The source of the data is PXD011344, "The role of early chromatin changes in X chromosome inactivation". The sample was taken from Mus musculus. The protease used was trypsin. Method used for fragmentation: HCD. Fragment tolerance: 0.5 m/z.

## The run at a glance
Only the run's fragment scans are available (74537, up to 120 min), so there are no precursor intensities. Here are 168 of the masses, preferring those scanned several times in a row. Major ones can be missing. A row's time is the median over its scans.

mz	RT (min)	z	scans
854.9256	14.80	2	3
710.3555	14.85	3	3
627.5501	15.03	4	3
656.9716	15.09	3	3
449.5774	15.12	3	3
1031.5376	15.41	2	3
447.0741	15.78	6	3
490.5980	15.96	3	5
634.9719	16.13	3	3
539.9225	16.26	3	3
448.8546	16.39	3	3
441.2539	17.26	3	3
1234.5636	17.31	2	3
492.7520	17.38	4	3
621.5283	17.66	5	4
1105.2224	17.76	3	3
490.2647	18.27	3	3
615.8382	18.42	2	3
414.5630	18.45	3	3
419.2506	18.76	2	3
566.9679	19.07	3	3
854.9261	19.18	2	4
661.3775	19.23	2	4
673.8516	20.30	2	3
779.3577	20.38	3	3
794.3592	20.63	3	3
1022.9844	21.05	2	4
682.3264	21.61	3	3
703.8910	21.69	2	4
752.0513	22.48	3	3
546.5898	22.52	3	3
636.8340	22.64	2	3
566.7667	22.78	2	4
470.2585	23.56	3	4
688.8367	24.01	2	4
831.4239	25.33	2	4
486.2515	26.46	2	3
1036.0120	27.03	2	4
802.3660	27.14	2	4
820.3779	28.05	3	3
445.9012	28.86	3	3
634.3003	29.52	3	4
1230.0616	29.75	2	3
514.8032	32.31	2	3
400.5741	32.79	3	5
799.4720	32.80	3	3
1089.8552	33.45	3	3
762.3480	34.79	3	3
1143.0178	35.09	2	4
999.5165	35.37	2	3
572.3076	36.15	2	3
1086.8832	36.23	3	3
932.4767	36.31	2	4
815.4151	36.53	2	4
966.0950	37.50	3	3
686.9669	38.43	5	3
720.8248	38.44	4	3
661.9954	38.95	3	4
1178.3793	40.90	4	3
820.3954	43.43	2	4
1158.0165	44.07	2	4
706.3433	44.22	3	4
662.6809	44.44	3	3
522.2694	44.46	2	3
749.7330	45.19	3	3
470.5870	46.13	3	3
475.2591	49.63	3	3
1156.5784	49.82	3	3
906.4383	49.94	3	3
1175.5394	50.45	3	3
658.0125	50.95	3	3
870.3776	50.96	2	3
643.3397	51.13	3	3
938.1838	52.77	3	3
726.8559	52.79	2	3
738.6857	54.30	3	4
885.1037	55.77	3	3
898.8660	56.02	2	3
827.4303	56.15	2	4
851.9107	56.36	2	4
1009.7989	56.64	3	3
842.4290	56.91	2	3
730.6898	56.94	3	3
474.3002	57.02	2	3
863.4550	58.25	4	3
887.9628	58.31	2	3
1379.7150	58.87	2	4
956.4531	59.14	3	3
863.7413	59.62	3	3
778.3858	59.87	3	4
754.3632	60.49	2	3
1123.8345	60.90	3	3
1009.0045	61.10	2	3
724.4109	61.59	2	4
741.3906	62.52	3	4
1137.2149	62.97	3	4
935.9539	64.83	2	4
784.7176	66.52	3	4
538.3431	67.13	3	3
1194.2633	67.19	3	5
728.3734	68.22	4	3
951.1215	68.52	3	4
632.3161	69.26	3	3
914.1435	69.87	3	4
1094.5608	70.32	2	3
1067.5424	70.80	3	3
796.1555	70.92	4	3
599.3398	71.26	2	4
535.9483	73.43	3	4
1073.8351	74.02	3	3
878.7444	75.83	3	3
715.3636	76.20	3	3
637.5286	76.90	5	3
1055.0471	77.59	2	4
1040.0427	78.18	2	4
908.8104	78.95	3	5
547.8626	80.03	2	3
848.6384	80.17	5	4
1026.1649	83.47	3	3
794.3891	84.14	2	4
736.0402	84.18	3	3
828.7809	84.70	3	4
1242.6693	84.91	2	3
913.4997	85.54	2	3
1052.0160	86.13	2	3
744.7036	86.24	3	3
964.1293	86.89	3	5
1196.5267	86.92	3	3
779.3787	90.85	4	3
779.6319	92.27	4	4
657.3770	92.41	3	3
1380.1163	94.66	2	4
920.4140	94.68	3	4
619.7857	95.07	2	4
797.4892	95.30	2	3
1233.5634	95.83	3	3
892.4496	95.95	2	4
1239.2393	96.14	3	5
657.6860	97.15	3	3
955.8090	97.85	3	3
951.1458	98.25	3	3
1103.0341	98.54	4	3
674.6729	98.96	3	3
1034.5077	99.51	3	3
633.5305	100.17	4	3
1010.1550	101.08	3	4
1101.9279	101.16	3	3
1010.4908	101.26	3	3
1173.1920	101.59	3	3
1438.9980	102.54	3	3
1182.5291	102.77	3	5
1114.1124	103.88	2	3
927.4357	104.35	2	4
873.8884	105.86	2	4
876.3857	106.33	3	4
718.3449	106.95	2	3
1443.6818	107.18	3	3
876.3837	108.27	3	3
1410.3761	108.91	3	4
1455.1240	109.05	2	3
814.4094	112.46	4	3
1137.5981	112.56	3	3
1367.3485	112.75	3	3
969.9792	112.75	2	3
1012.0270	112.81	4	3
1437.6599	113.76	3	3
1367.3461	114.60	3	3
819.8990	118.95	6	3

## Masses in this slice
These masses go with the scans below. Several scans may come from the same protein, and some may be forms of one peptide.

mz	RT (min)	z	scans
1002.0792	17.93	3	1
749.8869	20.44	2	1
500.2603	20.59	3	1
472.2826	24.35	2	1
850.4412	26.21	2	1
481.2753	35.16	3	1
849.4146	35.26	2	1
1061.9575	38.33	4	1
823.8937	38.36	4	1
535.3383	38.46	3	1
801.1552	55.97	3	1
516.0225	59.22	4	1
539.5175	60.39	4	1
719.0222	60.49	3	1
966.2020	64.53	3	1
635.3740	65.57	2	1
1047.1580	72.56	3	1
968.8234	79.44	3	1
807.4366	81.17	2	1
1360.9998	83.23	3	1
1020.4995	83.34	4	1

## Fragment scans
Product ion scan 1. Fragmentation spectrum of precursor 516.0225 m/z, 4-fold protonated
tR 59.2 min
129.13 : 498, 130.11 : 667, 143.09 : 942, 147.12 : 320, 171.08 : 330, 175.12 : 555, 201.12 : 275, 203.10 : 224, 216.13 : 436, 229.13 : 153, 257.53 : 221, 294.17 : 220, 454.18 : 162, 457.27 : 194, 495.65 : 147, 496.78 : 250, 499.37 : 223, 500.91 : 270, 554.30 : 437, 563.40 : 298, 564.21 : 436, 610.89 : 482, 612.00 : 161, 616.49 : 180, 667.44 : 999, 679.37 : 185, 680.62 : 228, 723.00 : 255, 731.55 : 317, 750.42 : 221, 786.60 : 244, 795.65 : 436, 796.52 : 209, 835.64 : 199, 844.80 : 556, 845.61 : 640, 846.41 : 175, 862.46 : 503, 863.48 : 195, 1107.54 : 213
Explained peaks:
  147.12 y1
  294.17 y2
  457.27 y3
  229.13 y3++
  680.62 y10++
  795.65 y12++
  844.80 y13++
  203.10 b2
  129.13 y1-H2O
  786.60 y12-H2O++
  175.12 a2
  454.18 b5-H2O or y10+++
Interpretation: TTGIVETHFTFKELYFK [firm, 99%]
From: Guanine nucleotide-binding protein G(i) subunit alpha-3 (Gnai3, Q9DC51)

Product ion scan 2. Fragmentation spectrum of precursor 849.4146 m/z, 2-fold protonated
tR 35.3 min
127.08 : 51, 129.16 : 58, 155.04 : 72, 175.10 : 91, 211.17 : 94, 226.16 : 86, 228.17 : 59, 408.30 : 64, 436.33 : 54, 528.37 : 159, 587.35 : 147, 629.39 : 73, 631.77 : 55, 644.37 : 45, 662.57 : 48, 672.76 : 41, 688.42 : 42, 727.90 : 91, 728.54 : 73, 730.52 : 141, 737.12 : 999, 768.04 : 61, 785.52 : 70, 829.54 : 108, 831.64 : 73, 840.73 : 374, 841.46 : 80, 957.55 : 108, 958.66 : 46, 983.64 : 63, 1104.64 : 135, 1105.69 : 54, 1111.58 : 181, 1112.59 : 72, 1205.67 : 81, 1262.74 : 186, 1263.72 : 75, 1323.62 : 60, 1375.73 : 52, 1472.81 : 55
Explained peaks:
  175.10 y1
  1111.58 y10
  1323.62 y12
  662.57 y12++
  228.17 b2
  587.35 b5
  688.42 b6
  211.17 b2-NH3
  829.54 b8-NH3
  528.37 b10-H2O++
  840.73 p-H2O++
  1112.59 y10 iso1
Interpretation: ARFPDTASVQSSFER [good, 90%]
From: SAFB-like transcription modulator (Sltm, Q8CH25)

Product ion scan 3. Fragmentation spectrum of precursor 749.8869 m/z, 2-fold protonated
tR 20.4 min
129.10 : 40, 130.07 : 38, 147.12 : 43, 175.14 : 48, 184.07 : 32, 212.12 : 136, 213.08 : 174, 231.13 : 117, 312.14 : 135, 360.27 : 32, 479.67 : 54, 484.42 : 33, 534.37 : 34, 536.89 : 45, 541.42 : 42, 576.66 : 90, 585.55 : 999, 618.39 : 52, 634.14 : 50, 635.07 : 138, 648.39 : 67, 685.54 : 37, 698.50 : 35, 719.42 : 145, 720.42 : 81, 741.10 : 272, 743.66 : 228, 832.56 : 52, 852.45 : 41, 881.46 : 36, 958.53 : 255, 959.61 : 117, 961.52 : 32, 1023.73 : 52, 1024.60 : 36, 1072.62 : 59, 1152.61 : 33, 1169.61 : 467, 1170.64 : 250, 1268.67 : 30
Explained peaks:
  147.12 y1
  618.39 y5
  958.53 y8
  1072.62 y9
  536.89 y9++
  1169.61 y10
  585.55 y10++
  1268.67 y11
  635.07 y11++
  685.54 y12++
  231.13 b2
  541.42 b5
  881.46 b8
  129.10 y1-H2O
  1152.61 y10-NH3
  213.08 b2-H2O
  312.14 b3-H2O
  961.52 b9-NH3
  741.10 p-H2O++
  959.61 y8 iso1
  1170.64 y10 iso1
Interpretation: ETVPNPSRPTSWK [firm, 99%]
From: SAFB-like transcription modulator (Sltm, Q8CH25)

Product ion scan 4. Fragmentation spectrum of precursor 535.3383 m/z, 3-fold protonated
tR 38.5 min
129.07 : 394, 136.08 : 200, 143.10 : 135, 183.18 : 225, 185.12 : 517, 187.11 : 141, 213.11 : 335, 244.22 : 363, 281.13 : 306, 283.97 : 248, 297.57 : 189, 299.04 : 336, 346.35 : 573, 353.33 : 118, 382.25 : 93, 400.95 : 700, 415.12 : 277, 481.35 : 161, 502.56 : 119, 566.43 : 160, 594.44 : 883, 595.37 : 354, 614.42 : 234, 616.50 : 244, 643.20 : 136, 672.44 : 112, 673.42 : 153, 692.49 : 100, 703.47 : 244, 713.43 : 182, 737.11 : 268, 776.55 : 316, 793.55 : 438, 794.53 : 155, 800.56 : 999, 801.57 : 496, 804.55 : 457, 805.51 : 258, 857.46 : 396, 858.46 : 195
Explained peaks:
  616.50 y5
  703.47 y6
  800.56 y7
  400.95 y7++
  481.35 b4
  594.44 b5
  346.35 b6++
  804.55 b7
  129.07 y1-H2O
  737.11 y13-H2O++
  673.42 b6-H2O
  566.43 a5
  595.37 b5 iso1
  801.57 y7 iso1
  805.51 b7 iso1
Interpretation: IRPNLPIPSTVLRK [firm, 99%]
From: Zinc finger protein 318 (Znf318, Q99PP2)

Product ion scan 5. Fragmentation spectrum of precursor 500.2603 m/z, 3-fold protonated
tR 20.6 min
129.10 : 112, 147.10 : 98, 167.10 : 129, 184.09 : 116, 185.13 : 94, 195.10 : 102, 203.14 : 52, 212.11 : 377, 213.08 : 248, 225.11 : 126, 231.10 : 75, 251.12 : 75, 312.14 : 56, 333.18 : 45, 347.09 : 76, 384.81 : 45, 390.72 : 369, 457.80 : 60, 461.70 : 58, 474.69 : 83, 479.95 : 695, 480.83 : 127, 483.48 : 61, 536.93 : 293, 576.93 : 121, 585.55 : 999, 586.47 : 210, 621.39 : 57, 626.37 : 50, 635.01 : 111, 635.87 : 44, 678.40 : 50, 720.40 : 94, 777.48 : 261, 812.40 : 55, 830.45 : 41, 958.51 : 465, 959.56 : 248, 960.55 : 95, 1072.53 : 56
The same neutral mass as scan 3, in a different charge state and at about the same time. Recurring here: that scan's b2, y1, y8, y9, y9++, y10++ and y11++.
Explained peaks:
  147.10 y1
  333.18 y2
  167.10 y2++
  958.51 y8
  479.95 y8++
  1072.53 y9
  536.93 y9++
  585.55 y10++
  390.72 y10+++
  635.01 y11++
  231.10 b2
  129.10 y1-H2O
  312.14 b3-H2O
  621.39 b6-NH3
  203.14 a2
  959.56 y8 iso1
Interpretation: ETVPNPSRPTSWK [firm, 99%]
From: SAFB-like transcription modulator (Sltm, Q8CH25)

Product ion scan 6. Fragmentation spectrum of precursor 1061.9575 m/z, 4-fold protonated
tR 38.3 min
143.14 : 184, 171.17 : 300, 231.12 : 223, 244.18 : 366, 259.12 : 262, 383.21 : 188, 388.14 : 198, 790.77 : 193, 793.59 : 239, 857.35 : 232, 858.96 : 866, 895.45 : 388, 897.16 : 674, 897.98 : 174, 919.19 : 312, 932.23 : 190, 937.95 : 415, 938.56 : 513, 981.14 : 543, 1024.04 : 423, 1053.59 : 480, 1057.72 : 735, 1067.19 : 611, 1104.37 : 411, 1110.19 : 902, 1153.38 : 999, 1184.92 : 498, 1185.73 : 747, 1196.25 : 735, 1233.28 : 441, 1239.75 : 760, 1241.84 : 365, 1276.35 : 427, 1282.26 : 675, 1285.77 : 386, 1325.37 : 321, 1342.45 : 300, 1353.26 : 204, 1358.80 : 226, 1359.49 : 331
Explained peaks:
  244.18 y2
  857.35 y8
  793.59 y14++
  1184.92 y21++
  790.77 y21+++
  1241.84 y22++
  1342.45 y24++
  895.45 y24+++
  937.95 y26+++
  981.14 y27+++
  1024.04 y28+++
  1067.19 y29+++
  1110.19 y30+++
  1282.26 y34+++
  171.17 b2
  1104.37 b20++
  383.21 b4-H2O
  143.14 a2
  919.19 y16++ or y25+++
  932.23 y26-NH3+++ or y26-H2O+++
  1358.80 b25++ or y36+++
Interpretation: VATEEEEEEEEEGANSIEDSNSNHGNRNTWEGEIGQPK picked at isotope +1 [tentative, 60%]; VATEEEEEEEEEGANSIEDSNSN[Deamidated]HGNRNTWEGEIGQPK [speculative, 5%]; VATEEEEEEEEEGANSIEDSNSNHGNRN[Deamidated]TWEGEIGQPK [speculative, 5%]
From: Zinc finger protein 318 (Znf318, Q99PP2), if the peptide is right

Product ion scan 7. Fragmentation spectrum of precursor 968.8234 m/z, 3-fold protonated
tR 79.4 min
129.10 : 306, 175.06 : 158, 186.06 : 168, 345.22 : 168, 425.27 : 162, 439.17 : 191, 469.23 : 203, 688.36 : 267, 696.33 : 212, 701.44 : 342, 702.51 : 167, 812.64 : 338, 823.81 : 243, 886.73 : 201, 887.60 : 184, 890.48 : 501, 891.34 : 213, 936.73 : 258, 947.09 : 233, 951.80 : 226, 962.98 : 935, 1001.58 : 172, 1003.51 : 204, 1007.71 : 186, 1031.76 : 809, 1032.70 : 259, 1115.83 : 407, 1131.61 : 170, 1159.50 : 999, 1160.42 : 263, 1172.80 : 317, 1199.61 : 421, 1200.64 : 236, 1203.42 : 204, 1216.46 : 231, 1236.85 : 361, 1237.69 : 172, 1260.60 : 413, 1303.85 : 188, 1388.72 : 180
Explained peaks:
  175.06 y1
  345.22 y3
  688.36 y6
  890.48 y8
  1003.51 y9
  1131.61 y10
  1260.60 y11
  1388.72 y12
  951.80 y16++
  1203.42 y20++
  186.06 b2
  1001.58 b9
  886.73 b15++
  1007.71 b17++
  701.44 b18+++ or b12++
  891.34 y8 iso1
Interpretation: KGISLNMEQWSQLKEQISDIDDAVR picked at isotope +1 [good, 85%]
From: Activated RNA polymerase II transcriptional coactivator p15 (Sub1, P11031)

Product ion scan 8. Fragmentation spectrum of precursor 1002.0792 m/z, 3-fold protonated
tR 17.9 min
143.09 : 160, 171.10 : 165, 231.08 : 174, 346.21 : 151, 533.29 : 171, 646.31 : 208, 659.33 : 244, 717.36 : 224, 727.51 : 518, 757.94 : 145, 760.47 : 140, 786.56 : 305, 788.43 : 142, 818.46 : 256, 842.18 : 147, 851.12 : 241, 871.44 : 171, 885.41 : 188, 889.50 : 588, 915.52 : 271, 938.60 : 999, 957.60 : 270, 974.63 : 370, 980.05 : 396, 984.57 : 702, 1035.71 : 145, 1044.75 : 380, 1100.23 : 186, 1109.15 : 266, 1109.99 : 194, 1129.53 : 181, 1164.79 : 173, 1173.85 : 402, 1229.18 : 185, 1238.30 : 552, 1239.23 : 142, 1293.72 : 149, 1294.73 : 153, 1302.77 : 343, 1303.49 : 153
Explained peaks:
  346.21 y3
  885.41 y8
  1129.53 y10
  757.94 y14++
  786.56 y15++
  851.12 y16++
  915.52 y17++
  980.05 y18++
  1044.75 y19++
  1109.15 y20++
  1173.85 y21++
  1238.30 y22++
  1302.77 y23++
  171.10 b2
  659.33 b6
  788.43 b7
  717.36 b12++
  938.60 b17++
  1229.18 y22-H2O++
  1293.72 y23-H2O++
  143.09 a2
  760.47 a7
Interpretation: VATEEEEEEEEEGANSIEDSNSNHGNR [firm, 99%]
From: Zinc finger protein 318 (Znf318, Q99PP2)

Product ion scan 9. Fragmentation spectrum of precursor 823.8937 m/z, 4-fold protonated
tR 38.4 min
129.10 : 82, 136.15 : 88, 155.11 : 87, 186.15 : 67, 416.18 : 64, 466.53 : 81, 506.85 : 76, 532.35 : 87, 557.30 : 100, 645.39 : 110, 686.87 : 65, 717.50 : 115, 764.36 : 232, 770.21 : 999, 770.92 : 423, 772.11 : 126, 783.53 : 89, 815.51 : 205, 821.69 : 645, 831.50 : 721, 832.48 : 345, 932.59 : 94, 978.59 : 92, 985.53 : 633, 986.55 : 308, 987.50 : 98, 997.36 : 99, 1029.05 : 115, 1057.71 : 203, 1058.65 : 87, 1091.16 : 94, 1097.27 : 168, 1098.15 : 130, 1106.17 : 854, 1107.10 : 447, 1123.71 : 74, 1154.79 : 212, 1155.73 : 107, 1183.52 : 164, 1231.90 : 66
Explained peaks:
  506.85 y9++
  557.30 y10++
  978.59 y18++
  1029.05 y19++
  1057.71 y20++
  1106.17 y21++
  1154.79 y22++
  1183.52 y23++
  1231.90 y24++
  532.35 b4
  645.39 b5
  831.50 b7
  416.18 b7++
  985.53 b9
  129.10 y1-H2O
  1097.27 y21-H2O++
  770.21 y22+++ or b15++
  832.48 b7 iso1
  986.55 b9 iso1
Interpretation: IRFDLGEPGPPGTDSTSHLSDTHCQTNGPQK [good, 90%]
From: Zinc finger protein 318 (Znf318, Q99PP2)

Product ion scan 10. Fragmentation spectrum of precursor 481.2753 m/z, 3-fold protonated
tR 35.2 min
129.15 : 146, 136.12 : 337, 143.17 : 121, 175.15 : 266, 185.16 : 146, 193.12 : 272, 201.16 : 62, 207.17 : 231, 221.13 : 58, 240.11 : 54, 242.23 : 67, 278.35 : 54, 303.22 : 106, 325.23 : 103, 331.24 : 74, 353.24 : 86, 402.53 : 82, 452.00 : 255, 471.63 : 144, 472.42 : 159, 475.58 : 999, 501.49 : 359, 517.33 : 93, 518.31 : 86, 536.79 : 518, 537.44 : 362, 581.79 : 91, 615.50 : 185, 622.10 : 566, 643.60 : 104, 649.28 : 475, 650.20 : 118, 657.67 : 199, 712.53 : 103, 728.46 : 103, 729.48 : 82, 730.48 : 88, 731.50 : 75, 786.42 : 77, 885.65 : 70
Explained peaks:
  175.15 y1
  331.24 y2
  402.53 y6++
  452.00 y7++
  501.49 y8++
  536.79 y9++
  622.10 y11++
  657.67 y12++
  129.15 b3++
  221.13 b5++
  786.42 y6-NH3
  240.11 b3-NH3
  353.24 b4-NH3
  475.58 p-H2O+++
Interpretation: QAGLAVVLETERR [firm, 99%]
From: Zinc finger protein 318 (Znf318, Q99PP2)

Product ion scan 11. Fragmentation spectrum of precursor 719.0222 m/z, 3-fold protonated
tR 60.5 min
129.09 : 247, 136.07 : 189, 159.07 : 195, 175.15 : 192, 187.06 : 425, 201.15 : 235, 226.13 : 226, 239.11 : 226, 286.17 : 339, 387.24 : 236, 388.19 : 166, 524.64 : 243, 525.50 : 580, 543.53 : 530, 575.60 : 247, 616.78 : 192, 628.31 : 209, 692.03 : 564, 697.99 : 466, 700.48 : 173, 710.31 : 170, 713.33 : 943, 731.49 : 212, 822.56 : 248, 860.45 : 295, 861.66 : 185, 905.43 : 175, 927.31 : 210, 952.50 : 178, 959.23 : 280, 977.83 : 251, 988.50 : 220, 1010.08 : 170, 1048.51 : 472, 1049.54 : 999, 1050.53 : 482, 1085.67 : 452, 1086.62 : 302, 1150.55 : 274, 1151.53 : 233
Explained peaks:
  175.15 y1
  731.49 y6
  860.45 y7
  988.50 y8
  1085.67 y9
  543.53 y9++
  616.78 y10++
  959.23 y16++
  239.11 b2
  822.56 b7
  905.43 b8-H2O
  1086.62 y9 iso1
Interpretation: HTMM[Oxidation]FSATFPKEIQMLAR [tentative, 55%]; HTM[Oxidation]MFSATFPKEIQMLAR [speculative, 35%]
The peaks do not settle the modification site.
From: ATP-dependent RNA helicase DDX3X (Ddx3x, Q62167) (or a close relative)

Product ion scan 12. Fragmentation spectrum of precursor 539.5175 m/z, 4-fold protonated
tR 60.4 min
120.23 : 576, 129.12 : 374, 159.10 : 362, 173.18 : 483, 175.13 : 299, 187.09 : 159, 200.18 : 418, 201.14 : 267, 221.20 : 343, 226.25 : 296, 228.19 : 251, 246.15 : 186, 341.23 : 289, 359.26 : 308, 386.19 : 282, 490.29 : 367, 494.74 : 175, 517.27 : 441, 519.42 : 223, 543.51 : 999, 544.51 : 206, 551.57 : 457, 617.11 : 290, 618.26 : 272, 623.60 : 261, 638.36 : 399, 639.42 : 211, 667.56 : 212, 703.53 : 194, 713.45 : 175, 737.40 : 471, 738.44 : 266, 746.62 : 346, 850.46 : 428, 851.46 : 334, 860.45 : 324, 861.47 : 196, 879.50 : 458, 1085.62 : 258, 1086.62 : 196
Explained peaks:
  175.13 y1
  246.15 y2
  359.26 y3
  490.29 y4
  860.45 y7
  494.74 y8++
  1085.62 y9
  543.51 y9++
  617.11 y10++
  667.56 y11++
  746.62 y13++
  386.19 b3
  517.27 b4
  228.19 y2-H2O
  341.23 y3-H2O
  861.47 y7 iso1
  1086.62 y9 iso1
Interpretation: HTM[Oxidation]MFSATFPKEIQMLAR [fair, 75%]; HTMM[Oxidation]FSATFPKEIQMLAR [speculative, 20%]
The peaks do not settle the modification site.
From: ATP-dependent RNA helicase DDX3X (Ddx3x, Q62167) (or a close relative)

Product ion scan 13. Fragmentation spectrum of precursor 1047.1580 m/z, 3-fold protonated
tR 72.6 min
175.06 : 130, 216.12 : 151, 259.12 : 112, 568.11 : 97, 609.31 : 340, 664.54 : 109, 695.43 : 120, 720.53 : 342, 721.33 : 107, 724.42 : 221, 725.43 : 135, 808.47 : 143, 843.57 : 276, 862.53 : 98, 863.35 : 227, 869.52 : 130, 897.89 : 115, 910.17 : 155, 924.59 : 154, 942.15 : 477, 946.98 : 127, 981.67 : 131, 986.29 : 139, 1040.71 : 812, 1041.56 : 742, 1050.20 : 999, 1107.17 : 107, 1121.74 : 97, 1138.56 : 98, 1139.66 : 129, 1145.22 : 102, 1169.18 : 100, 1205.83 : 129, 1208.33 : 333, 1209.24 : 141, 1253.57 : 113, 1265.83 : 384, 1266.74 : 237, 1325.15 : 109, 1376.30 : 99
Explained peaks:
  175.06 y1
  609.31 y5
  724.42 y6
  720.53 y12++
  843.57 y14++
  1050.20 y18++
  1205.83 y21++
  942.15 y25+++
  986.29 b18++
  1208.33 b22++
  1265.83 b23++
  259.12 y2-NH3
  1325.15 y24-H2O++
  808.47 b8-H2O
  725.43 y6 iso1
Interpretation: LSDRLGSPVDGLQDMDRDDLTDDSVFTR picked at isotope +1 [fair, 75%]; LSDRLGSPVDGLQ[Deamidated]DMDRDDLTDDSVFTR [speculative, 5%]
Deamidation and a 13C precursor both add about 1 Da.
From: Zinc finger protein 318 (Znf318, Q99PP2)

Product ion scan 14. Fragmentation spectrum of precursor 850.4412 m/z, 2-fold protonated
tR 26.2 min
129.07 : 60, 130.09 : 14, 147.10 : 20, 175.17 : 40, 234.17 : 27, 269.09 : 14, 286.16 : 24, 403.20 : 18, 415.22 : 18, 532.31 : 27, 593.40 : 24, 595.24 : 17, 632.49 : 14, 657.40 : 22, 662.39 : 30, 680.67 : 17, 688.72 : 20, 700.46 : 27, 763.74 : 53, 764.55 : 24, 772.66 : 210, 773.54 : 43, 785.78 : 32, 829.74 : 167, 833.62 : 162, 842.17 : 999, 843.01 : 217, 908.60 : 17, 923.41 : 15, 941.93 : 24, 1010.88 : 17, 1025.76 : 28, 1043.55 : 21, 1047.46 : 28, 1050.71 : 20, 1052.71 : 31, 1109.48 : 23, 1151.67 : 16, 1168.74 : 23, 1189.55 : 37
Explained peaks:
  175.17 y1
  403.20 y3
  532.31 y4
  1043.55 y8
  772.66 y12++
  286.16 b2
  415.22 b3
  657.40 b5
  1168.74 b9
  908.60 b7-H2O
  1151.67 b9-NH3
  129.07 a1
Interpretation: REELERILEENNR [firm, 99%]
From: Arginine and glutamate-rich protein 1 (Arglu1, Q3UL36)

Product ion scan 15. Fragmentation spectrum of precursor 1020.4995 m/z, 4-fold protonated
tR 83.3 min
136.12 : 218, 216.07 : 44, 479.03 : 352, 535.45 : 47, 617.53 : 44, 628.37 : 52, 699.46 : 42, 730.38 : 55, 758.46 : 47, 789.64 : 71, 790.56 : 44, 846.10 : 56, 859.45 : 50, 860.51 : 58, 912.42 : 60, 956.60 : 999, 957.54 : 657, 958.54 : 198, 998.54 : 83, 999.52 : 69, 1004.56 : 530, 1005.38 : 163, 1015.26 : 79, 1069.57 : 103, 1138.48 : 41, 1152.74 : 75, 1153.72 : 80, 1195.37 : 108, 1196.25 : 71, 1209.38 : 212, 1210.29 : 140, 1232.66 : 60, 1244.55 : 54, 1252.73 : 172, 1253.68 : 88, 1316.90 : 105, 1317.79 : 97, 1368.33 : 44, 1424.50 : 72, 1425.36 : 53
Explained peaks:
  758.46 y6
  859.45 y7
  956.60 y8
  479.03 y8++
  1069.57 y9
  535.45 y9++
  1232.66 y10
  1138.48 y19++
  1195.37 y20++
  789.64 b13++
  846.10 b14++
  1152.74 b19++
  1209.38 b20++
  1252.73 b21++
  1316.90 b22++
  1424.50 b24++
  1004.56 b25+++
  1015.26 y17-H2O++
  216.07 a2
  998.54 b25-H2O+++ or b25-NH3+++
  136.12 Imm-Y
  957.54 y8 iso1
Interpretation: SREYQLNDSASYYLNDLDRISQTNYIPTQQDVLR [good, 90%]
From: Guanine nucleotide-binding protein G(i) subunit alpha-3 (Gnai3, Q9DC51)

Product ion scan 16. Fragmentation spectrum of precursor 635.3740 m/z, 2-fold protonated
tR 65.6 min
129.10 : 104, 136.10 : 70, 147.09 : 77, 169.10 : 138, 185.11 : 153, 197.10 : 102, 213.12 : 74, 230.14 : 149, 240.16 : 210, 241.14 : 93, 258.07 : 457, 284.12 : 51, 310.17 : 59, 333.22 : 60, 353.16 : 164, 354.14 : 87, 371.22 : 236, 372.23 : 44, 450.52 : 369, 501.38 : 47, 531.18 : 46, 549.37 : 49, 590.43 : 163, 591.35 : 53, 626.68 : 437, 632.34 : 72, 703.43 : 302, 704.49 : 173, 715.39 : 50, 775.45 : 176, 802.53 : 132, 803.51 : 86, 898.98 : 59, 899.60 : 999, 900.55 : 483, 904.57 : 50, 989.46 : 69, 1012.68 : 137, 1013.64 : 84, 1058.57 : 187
Explained peaks:
  147.09 y1
  333.22 y3
  590.43 y6
  703.43 y7
  802.53 y8
  899.60 y9
  450.52 y9++
  1012.68 y10
  258.07 b2
  371.22 b3
  129.10 y1-H2O
  240.16 b2-H2O
  353.16 b3-H2O
  549.37 b5-H2O
  230.14 a2
  626.68 p-H2O++
  372.23 b3 iso1
  591.35 y6 iso1
  704.49 y7 iso1
  803.51 y8 iso1
  900.55 y9 iso1
  1013.64 y10 iso1
Interpretation: QEIPVLGSISVK [firm, 99%]
From: Zinc finger protein 318 (Znf318, Q99PP2)

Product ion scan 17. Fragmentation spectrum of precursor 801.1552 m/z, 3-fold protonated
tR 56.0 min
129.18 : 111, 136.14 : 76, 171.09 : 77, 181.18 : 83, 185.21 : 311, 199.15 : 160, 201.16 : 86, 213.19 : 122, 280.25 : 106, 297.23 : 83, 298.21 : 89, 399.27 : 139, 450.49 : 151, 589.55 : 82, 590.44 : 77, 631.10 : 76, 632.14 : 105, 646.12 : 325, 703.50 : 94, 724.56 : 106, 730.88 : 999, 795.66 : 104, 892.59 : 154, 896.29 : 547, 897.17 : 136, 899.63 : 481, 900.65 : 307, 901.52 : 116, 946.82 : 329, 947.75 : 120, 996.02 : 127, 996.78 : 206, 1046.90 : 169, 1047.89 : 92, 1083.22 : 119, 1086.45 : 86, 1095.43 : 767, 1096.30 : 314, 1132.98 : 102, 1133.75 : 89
Compared with scan 16, this peptide measures about 1131.71 Da heavier. Shared peaks include that scan's y7, y9 and y9++.
Explained peaks:
  703.50 y7
  899.63 y9
  450.49 y9++
  896.29 y17++
  946.82 y18++
  996.02 y19++
  1046.90 y20++
  1095.43 y21++
  730.88 y21+++
  213.19 b2
  631.10 b12++
  129.18 y1-H2O
  185.21 a2
  900.65 y9 iso1
Interpretation: VIPTVTPAKPKQEIPVLGSISVK [good, 90%]
From: Zinc finger protein 318 (Znf318, Q99PP2)

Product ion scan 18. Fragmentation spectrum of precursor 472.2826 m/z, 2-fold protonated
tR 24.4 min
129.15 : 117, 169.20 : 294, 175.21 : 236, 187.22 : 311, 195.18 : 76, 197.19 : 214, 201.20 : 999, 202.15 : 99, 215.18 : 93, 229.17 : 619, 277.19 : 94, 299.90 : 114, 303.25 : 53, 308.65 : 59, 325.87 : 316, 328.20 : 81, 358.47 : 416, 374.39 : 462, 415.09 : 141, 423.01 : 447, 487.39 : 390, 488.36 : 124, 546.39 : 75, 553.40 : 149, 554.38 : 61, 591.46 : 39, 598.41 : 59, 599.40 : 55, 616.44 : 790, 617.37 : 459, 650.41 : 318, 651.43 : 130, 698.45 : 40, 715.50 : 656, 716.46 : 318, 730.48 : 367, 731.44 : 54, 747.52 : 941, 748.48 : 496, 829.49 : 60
Explained peaks:
  175.21 y1
  303.25 y2
  374.39 y3
  715.50 y6
  358.47 y6++
  423.01 y7++
  229.17 b2
  698.45 y6-NH3
  553.40 b5-NH3
  201.20 a2
  554.38 b5-NH3 iso1
  716.46 y6 iso1
Interpretation: VEELVAKR [good, 85%]
From: Arginine and glutamate-rich protein 1 (Arglu1, Q3UL36)

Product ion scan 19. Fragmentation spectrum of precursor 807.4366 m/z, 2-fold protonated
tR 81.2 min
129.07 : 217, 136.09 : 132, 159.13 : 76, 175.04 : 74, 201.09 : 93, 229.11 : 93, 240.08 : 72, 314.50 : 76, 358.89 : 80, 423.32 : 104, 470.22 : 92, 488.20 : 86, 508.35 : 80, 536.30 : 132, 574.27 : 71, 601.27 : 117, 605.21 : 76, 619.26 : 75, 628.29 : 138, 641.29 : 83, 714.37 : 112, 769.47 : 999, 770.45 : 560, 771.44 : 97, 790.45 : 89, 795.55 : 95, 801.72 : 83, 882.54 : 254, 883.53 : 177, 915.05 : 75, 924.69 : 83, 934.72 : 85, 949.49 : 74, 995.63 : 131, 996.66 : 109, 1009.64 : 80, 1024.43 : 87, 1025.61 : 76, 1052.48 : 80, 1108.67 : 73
Explained peaks:
  769.47 y7
  882.54 y8
  995.63 y9
  1108.67 y10
  619.26 b6
  129.07 y1-H2O
  488.20 b5-H2O
  601.27 b6-H2O
  714.37 b7-H2O
  770.45 y7 iso1
  883.53 y8 iso1
Interpretation: ESSSDLLLPPDIISK [good, 90%]
From: Zinc finger protein 318 (Znf318, Q99PP2)

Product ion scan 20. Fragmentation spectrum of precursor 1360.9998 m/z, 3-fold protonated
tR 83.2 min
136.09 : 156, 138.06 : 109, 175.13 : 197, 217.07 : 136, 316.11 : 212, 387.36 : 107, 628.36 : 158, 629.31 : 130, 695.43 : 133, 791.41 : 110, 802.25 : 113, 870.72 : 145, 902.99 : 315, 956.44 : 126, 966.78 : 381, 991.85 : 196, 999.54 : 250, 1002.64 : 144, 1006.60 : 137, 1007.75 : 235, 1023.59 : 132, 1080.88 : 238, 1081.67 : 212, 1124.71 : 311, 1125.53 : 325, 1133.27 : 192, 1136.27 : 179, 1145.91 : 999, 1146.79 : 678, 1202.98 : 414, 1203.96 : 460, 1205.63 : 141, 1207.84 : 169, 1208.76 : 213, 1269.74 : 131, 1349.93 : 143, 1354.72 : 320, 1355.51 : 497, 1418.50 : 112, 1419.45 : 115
Explained peaks:
  175.13 y1
  387.36 y3
  956.44 y8
  1080.88 y18++
  1006.60 b8
  902.99 b15++
  966.78 y16++ or y24-H2O+++
  1354.72 p-H2O+++
  136.09 Imm-Y
Interpretation: SREYQLNDSASYYLNDLDRISQTNYIPTQQDVLR picked at isotope +2 [good, 85%]
From: Guanine nucleotide-binding protein G(i) subunit alpha-3 (Gnai3, Q9DC51)

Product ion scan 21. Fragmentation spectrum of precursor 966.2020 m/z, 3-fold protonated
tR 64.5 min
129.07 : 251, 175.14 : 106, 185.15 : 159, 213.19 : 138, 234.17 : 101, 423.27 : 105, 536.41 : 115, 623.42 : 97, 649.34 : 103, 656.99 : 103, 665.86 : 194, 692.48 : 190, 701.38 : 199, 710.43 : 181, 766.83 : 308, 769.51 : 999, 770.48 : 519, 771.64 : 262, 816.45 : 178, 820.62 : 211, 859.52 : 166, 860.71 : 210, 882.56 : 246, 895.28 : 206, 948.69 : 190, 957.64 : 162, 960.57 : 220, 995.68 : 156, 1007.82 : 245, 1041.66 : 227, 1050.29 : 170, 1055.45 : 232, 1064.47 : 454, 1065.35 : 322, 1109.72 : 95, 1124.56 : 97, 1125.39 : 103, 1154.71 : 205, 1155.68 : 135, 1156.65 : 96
Explained peaks:
  234.17 y2
  769.51 y7
  882.56 y8
  995.68 y9
  1124.56 y21++
  175.14 b2
  649.34 b7
  859.52 b9
  1154.71 b12
  1007.82 b20++
  1064.47 b21++
  129.07 y1-H2O
  770.48 y7 iso1
  1155.68 b12 iso1
Interpretation: SSGTSTKPLPVVKESSSDLLLPPDIISK picked at isotope +1 [good, 90%]
From: Zinc finger protein 318 (Znf318, Q99PP2)

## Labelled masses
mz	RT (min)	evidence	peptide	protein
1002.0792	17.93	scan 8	VATEEEEEEEEEGANSIEDSNSNHGNR	Znf318
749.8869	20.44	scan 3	ETVPNPSRPTSWK	Sltm
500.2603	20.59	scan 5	ETVPNPSRPTSWK	Sltm
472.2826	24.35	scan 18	VEELVAKR	Arglu1
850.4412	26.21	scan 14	REELERILEENNR	Arglu1
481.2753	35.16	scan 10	QAGLAVVLETERR	Znf318
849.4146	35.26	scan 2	ARFPDTASVQSSFER	Sltm
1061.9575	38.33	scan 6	VATEEEEEEEEEGANSIEDSNSNHGNRNTWEGEIGQPK picked at isotope +1 (uncertain)	Znf318, if the peptide is right
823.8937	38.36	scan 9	IRFDLGEPGPPGTDSTSHLSDTHCQTNGPQK	Znf318
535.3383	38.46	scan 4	IRPNLPIPSTVLRK	Znf318
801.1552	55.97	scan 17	VIPTVTPAKPKQEIPVLGSISVK	Znf318
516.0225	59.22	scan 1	TTGIVETHFTFKELYFK	Gnai3
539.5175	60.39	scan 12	HTM[Oxidation]MFSATFPKEIQMLAR (site uncertain)	Ddx3x (or a close relative)
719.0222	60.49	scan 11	HTMM[Oxidation]FSATFPKEIQMLAR (site uncertain)	Ddx3x (or a close relative)
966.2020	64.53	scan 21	SSGTSTKPLPVVKESSSDLLLPPDIISK picked at isotope +1	Znf318
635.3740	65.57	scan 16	QEIPVLGSISVK	Znf318
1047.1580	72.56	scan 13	LSDRLGSPVDGLQDMDRDDLTDDSVFTR picked at isotope +1 (uncertain)	Znf318
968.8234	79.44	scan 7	KGISLNMEQWSQLKEQISDIDDAVR picked at isotope +1	Sub1
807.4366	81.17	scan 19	ESSSDLLLPPDIISK	Znf318
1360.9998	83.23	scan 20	SREYQLNDSASYYLNDLDRISQTNYIPTQQDVLR picked at isotope +2	Gnai3
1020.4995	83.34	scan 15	SREYQLNDSASYYLNDLDRISQTNYIPTQQDVLR	Gnai3

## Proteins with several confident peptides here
- Scans 1, 15 and 20: 2 peptides of Guanine nucleotide-binding protein G(i) subunit alpha-3 (Gnai3, Q9DC51). These scans cover residues 143-176 and 181-197 of its 354 residues.
- Scans 2, 3 and 5: 2 peptides of SAFB-like transcription modulator (Sltm, Q8CH25). These scans cover residues 775-789 and 869-881 of its 1031 residues.
- Scans 4, 8, 9, 10, 13, 16, 17, 19 and 21: 9 peptides of Zinc finger protein 318 (Znf318, Q99PP2). These scans cover residues 199-226, 860-882, 1205-1217, 1373-1386, 1406-1433, 1745-1775 and 1812-1838 of its 2237 residues. Scan 6 may belong here too.
- Scans 14 and 18: 2 peptides of Arginine and glutamate-rich protein 1 (Arglu1, Q3UL36). These scans cover residues 132-139 and 196-208 of its 271 residues.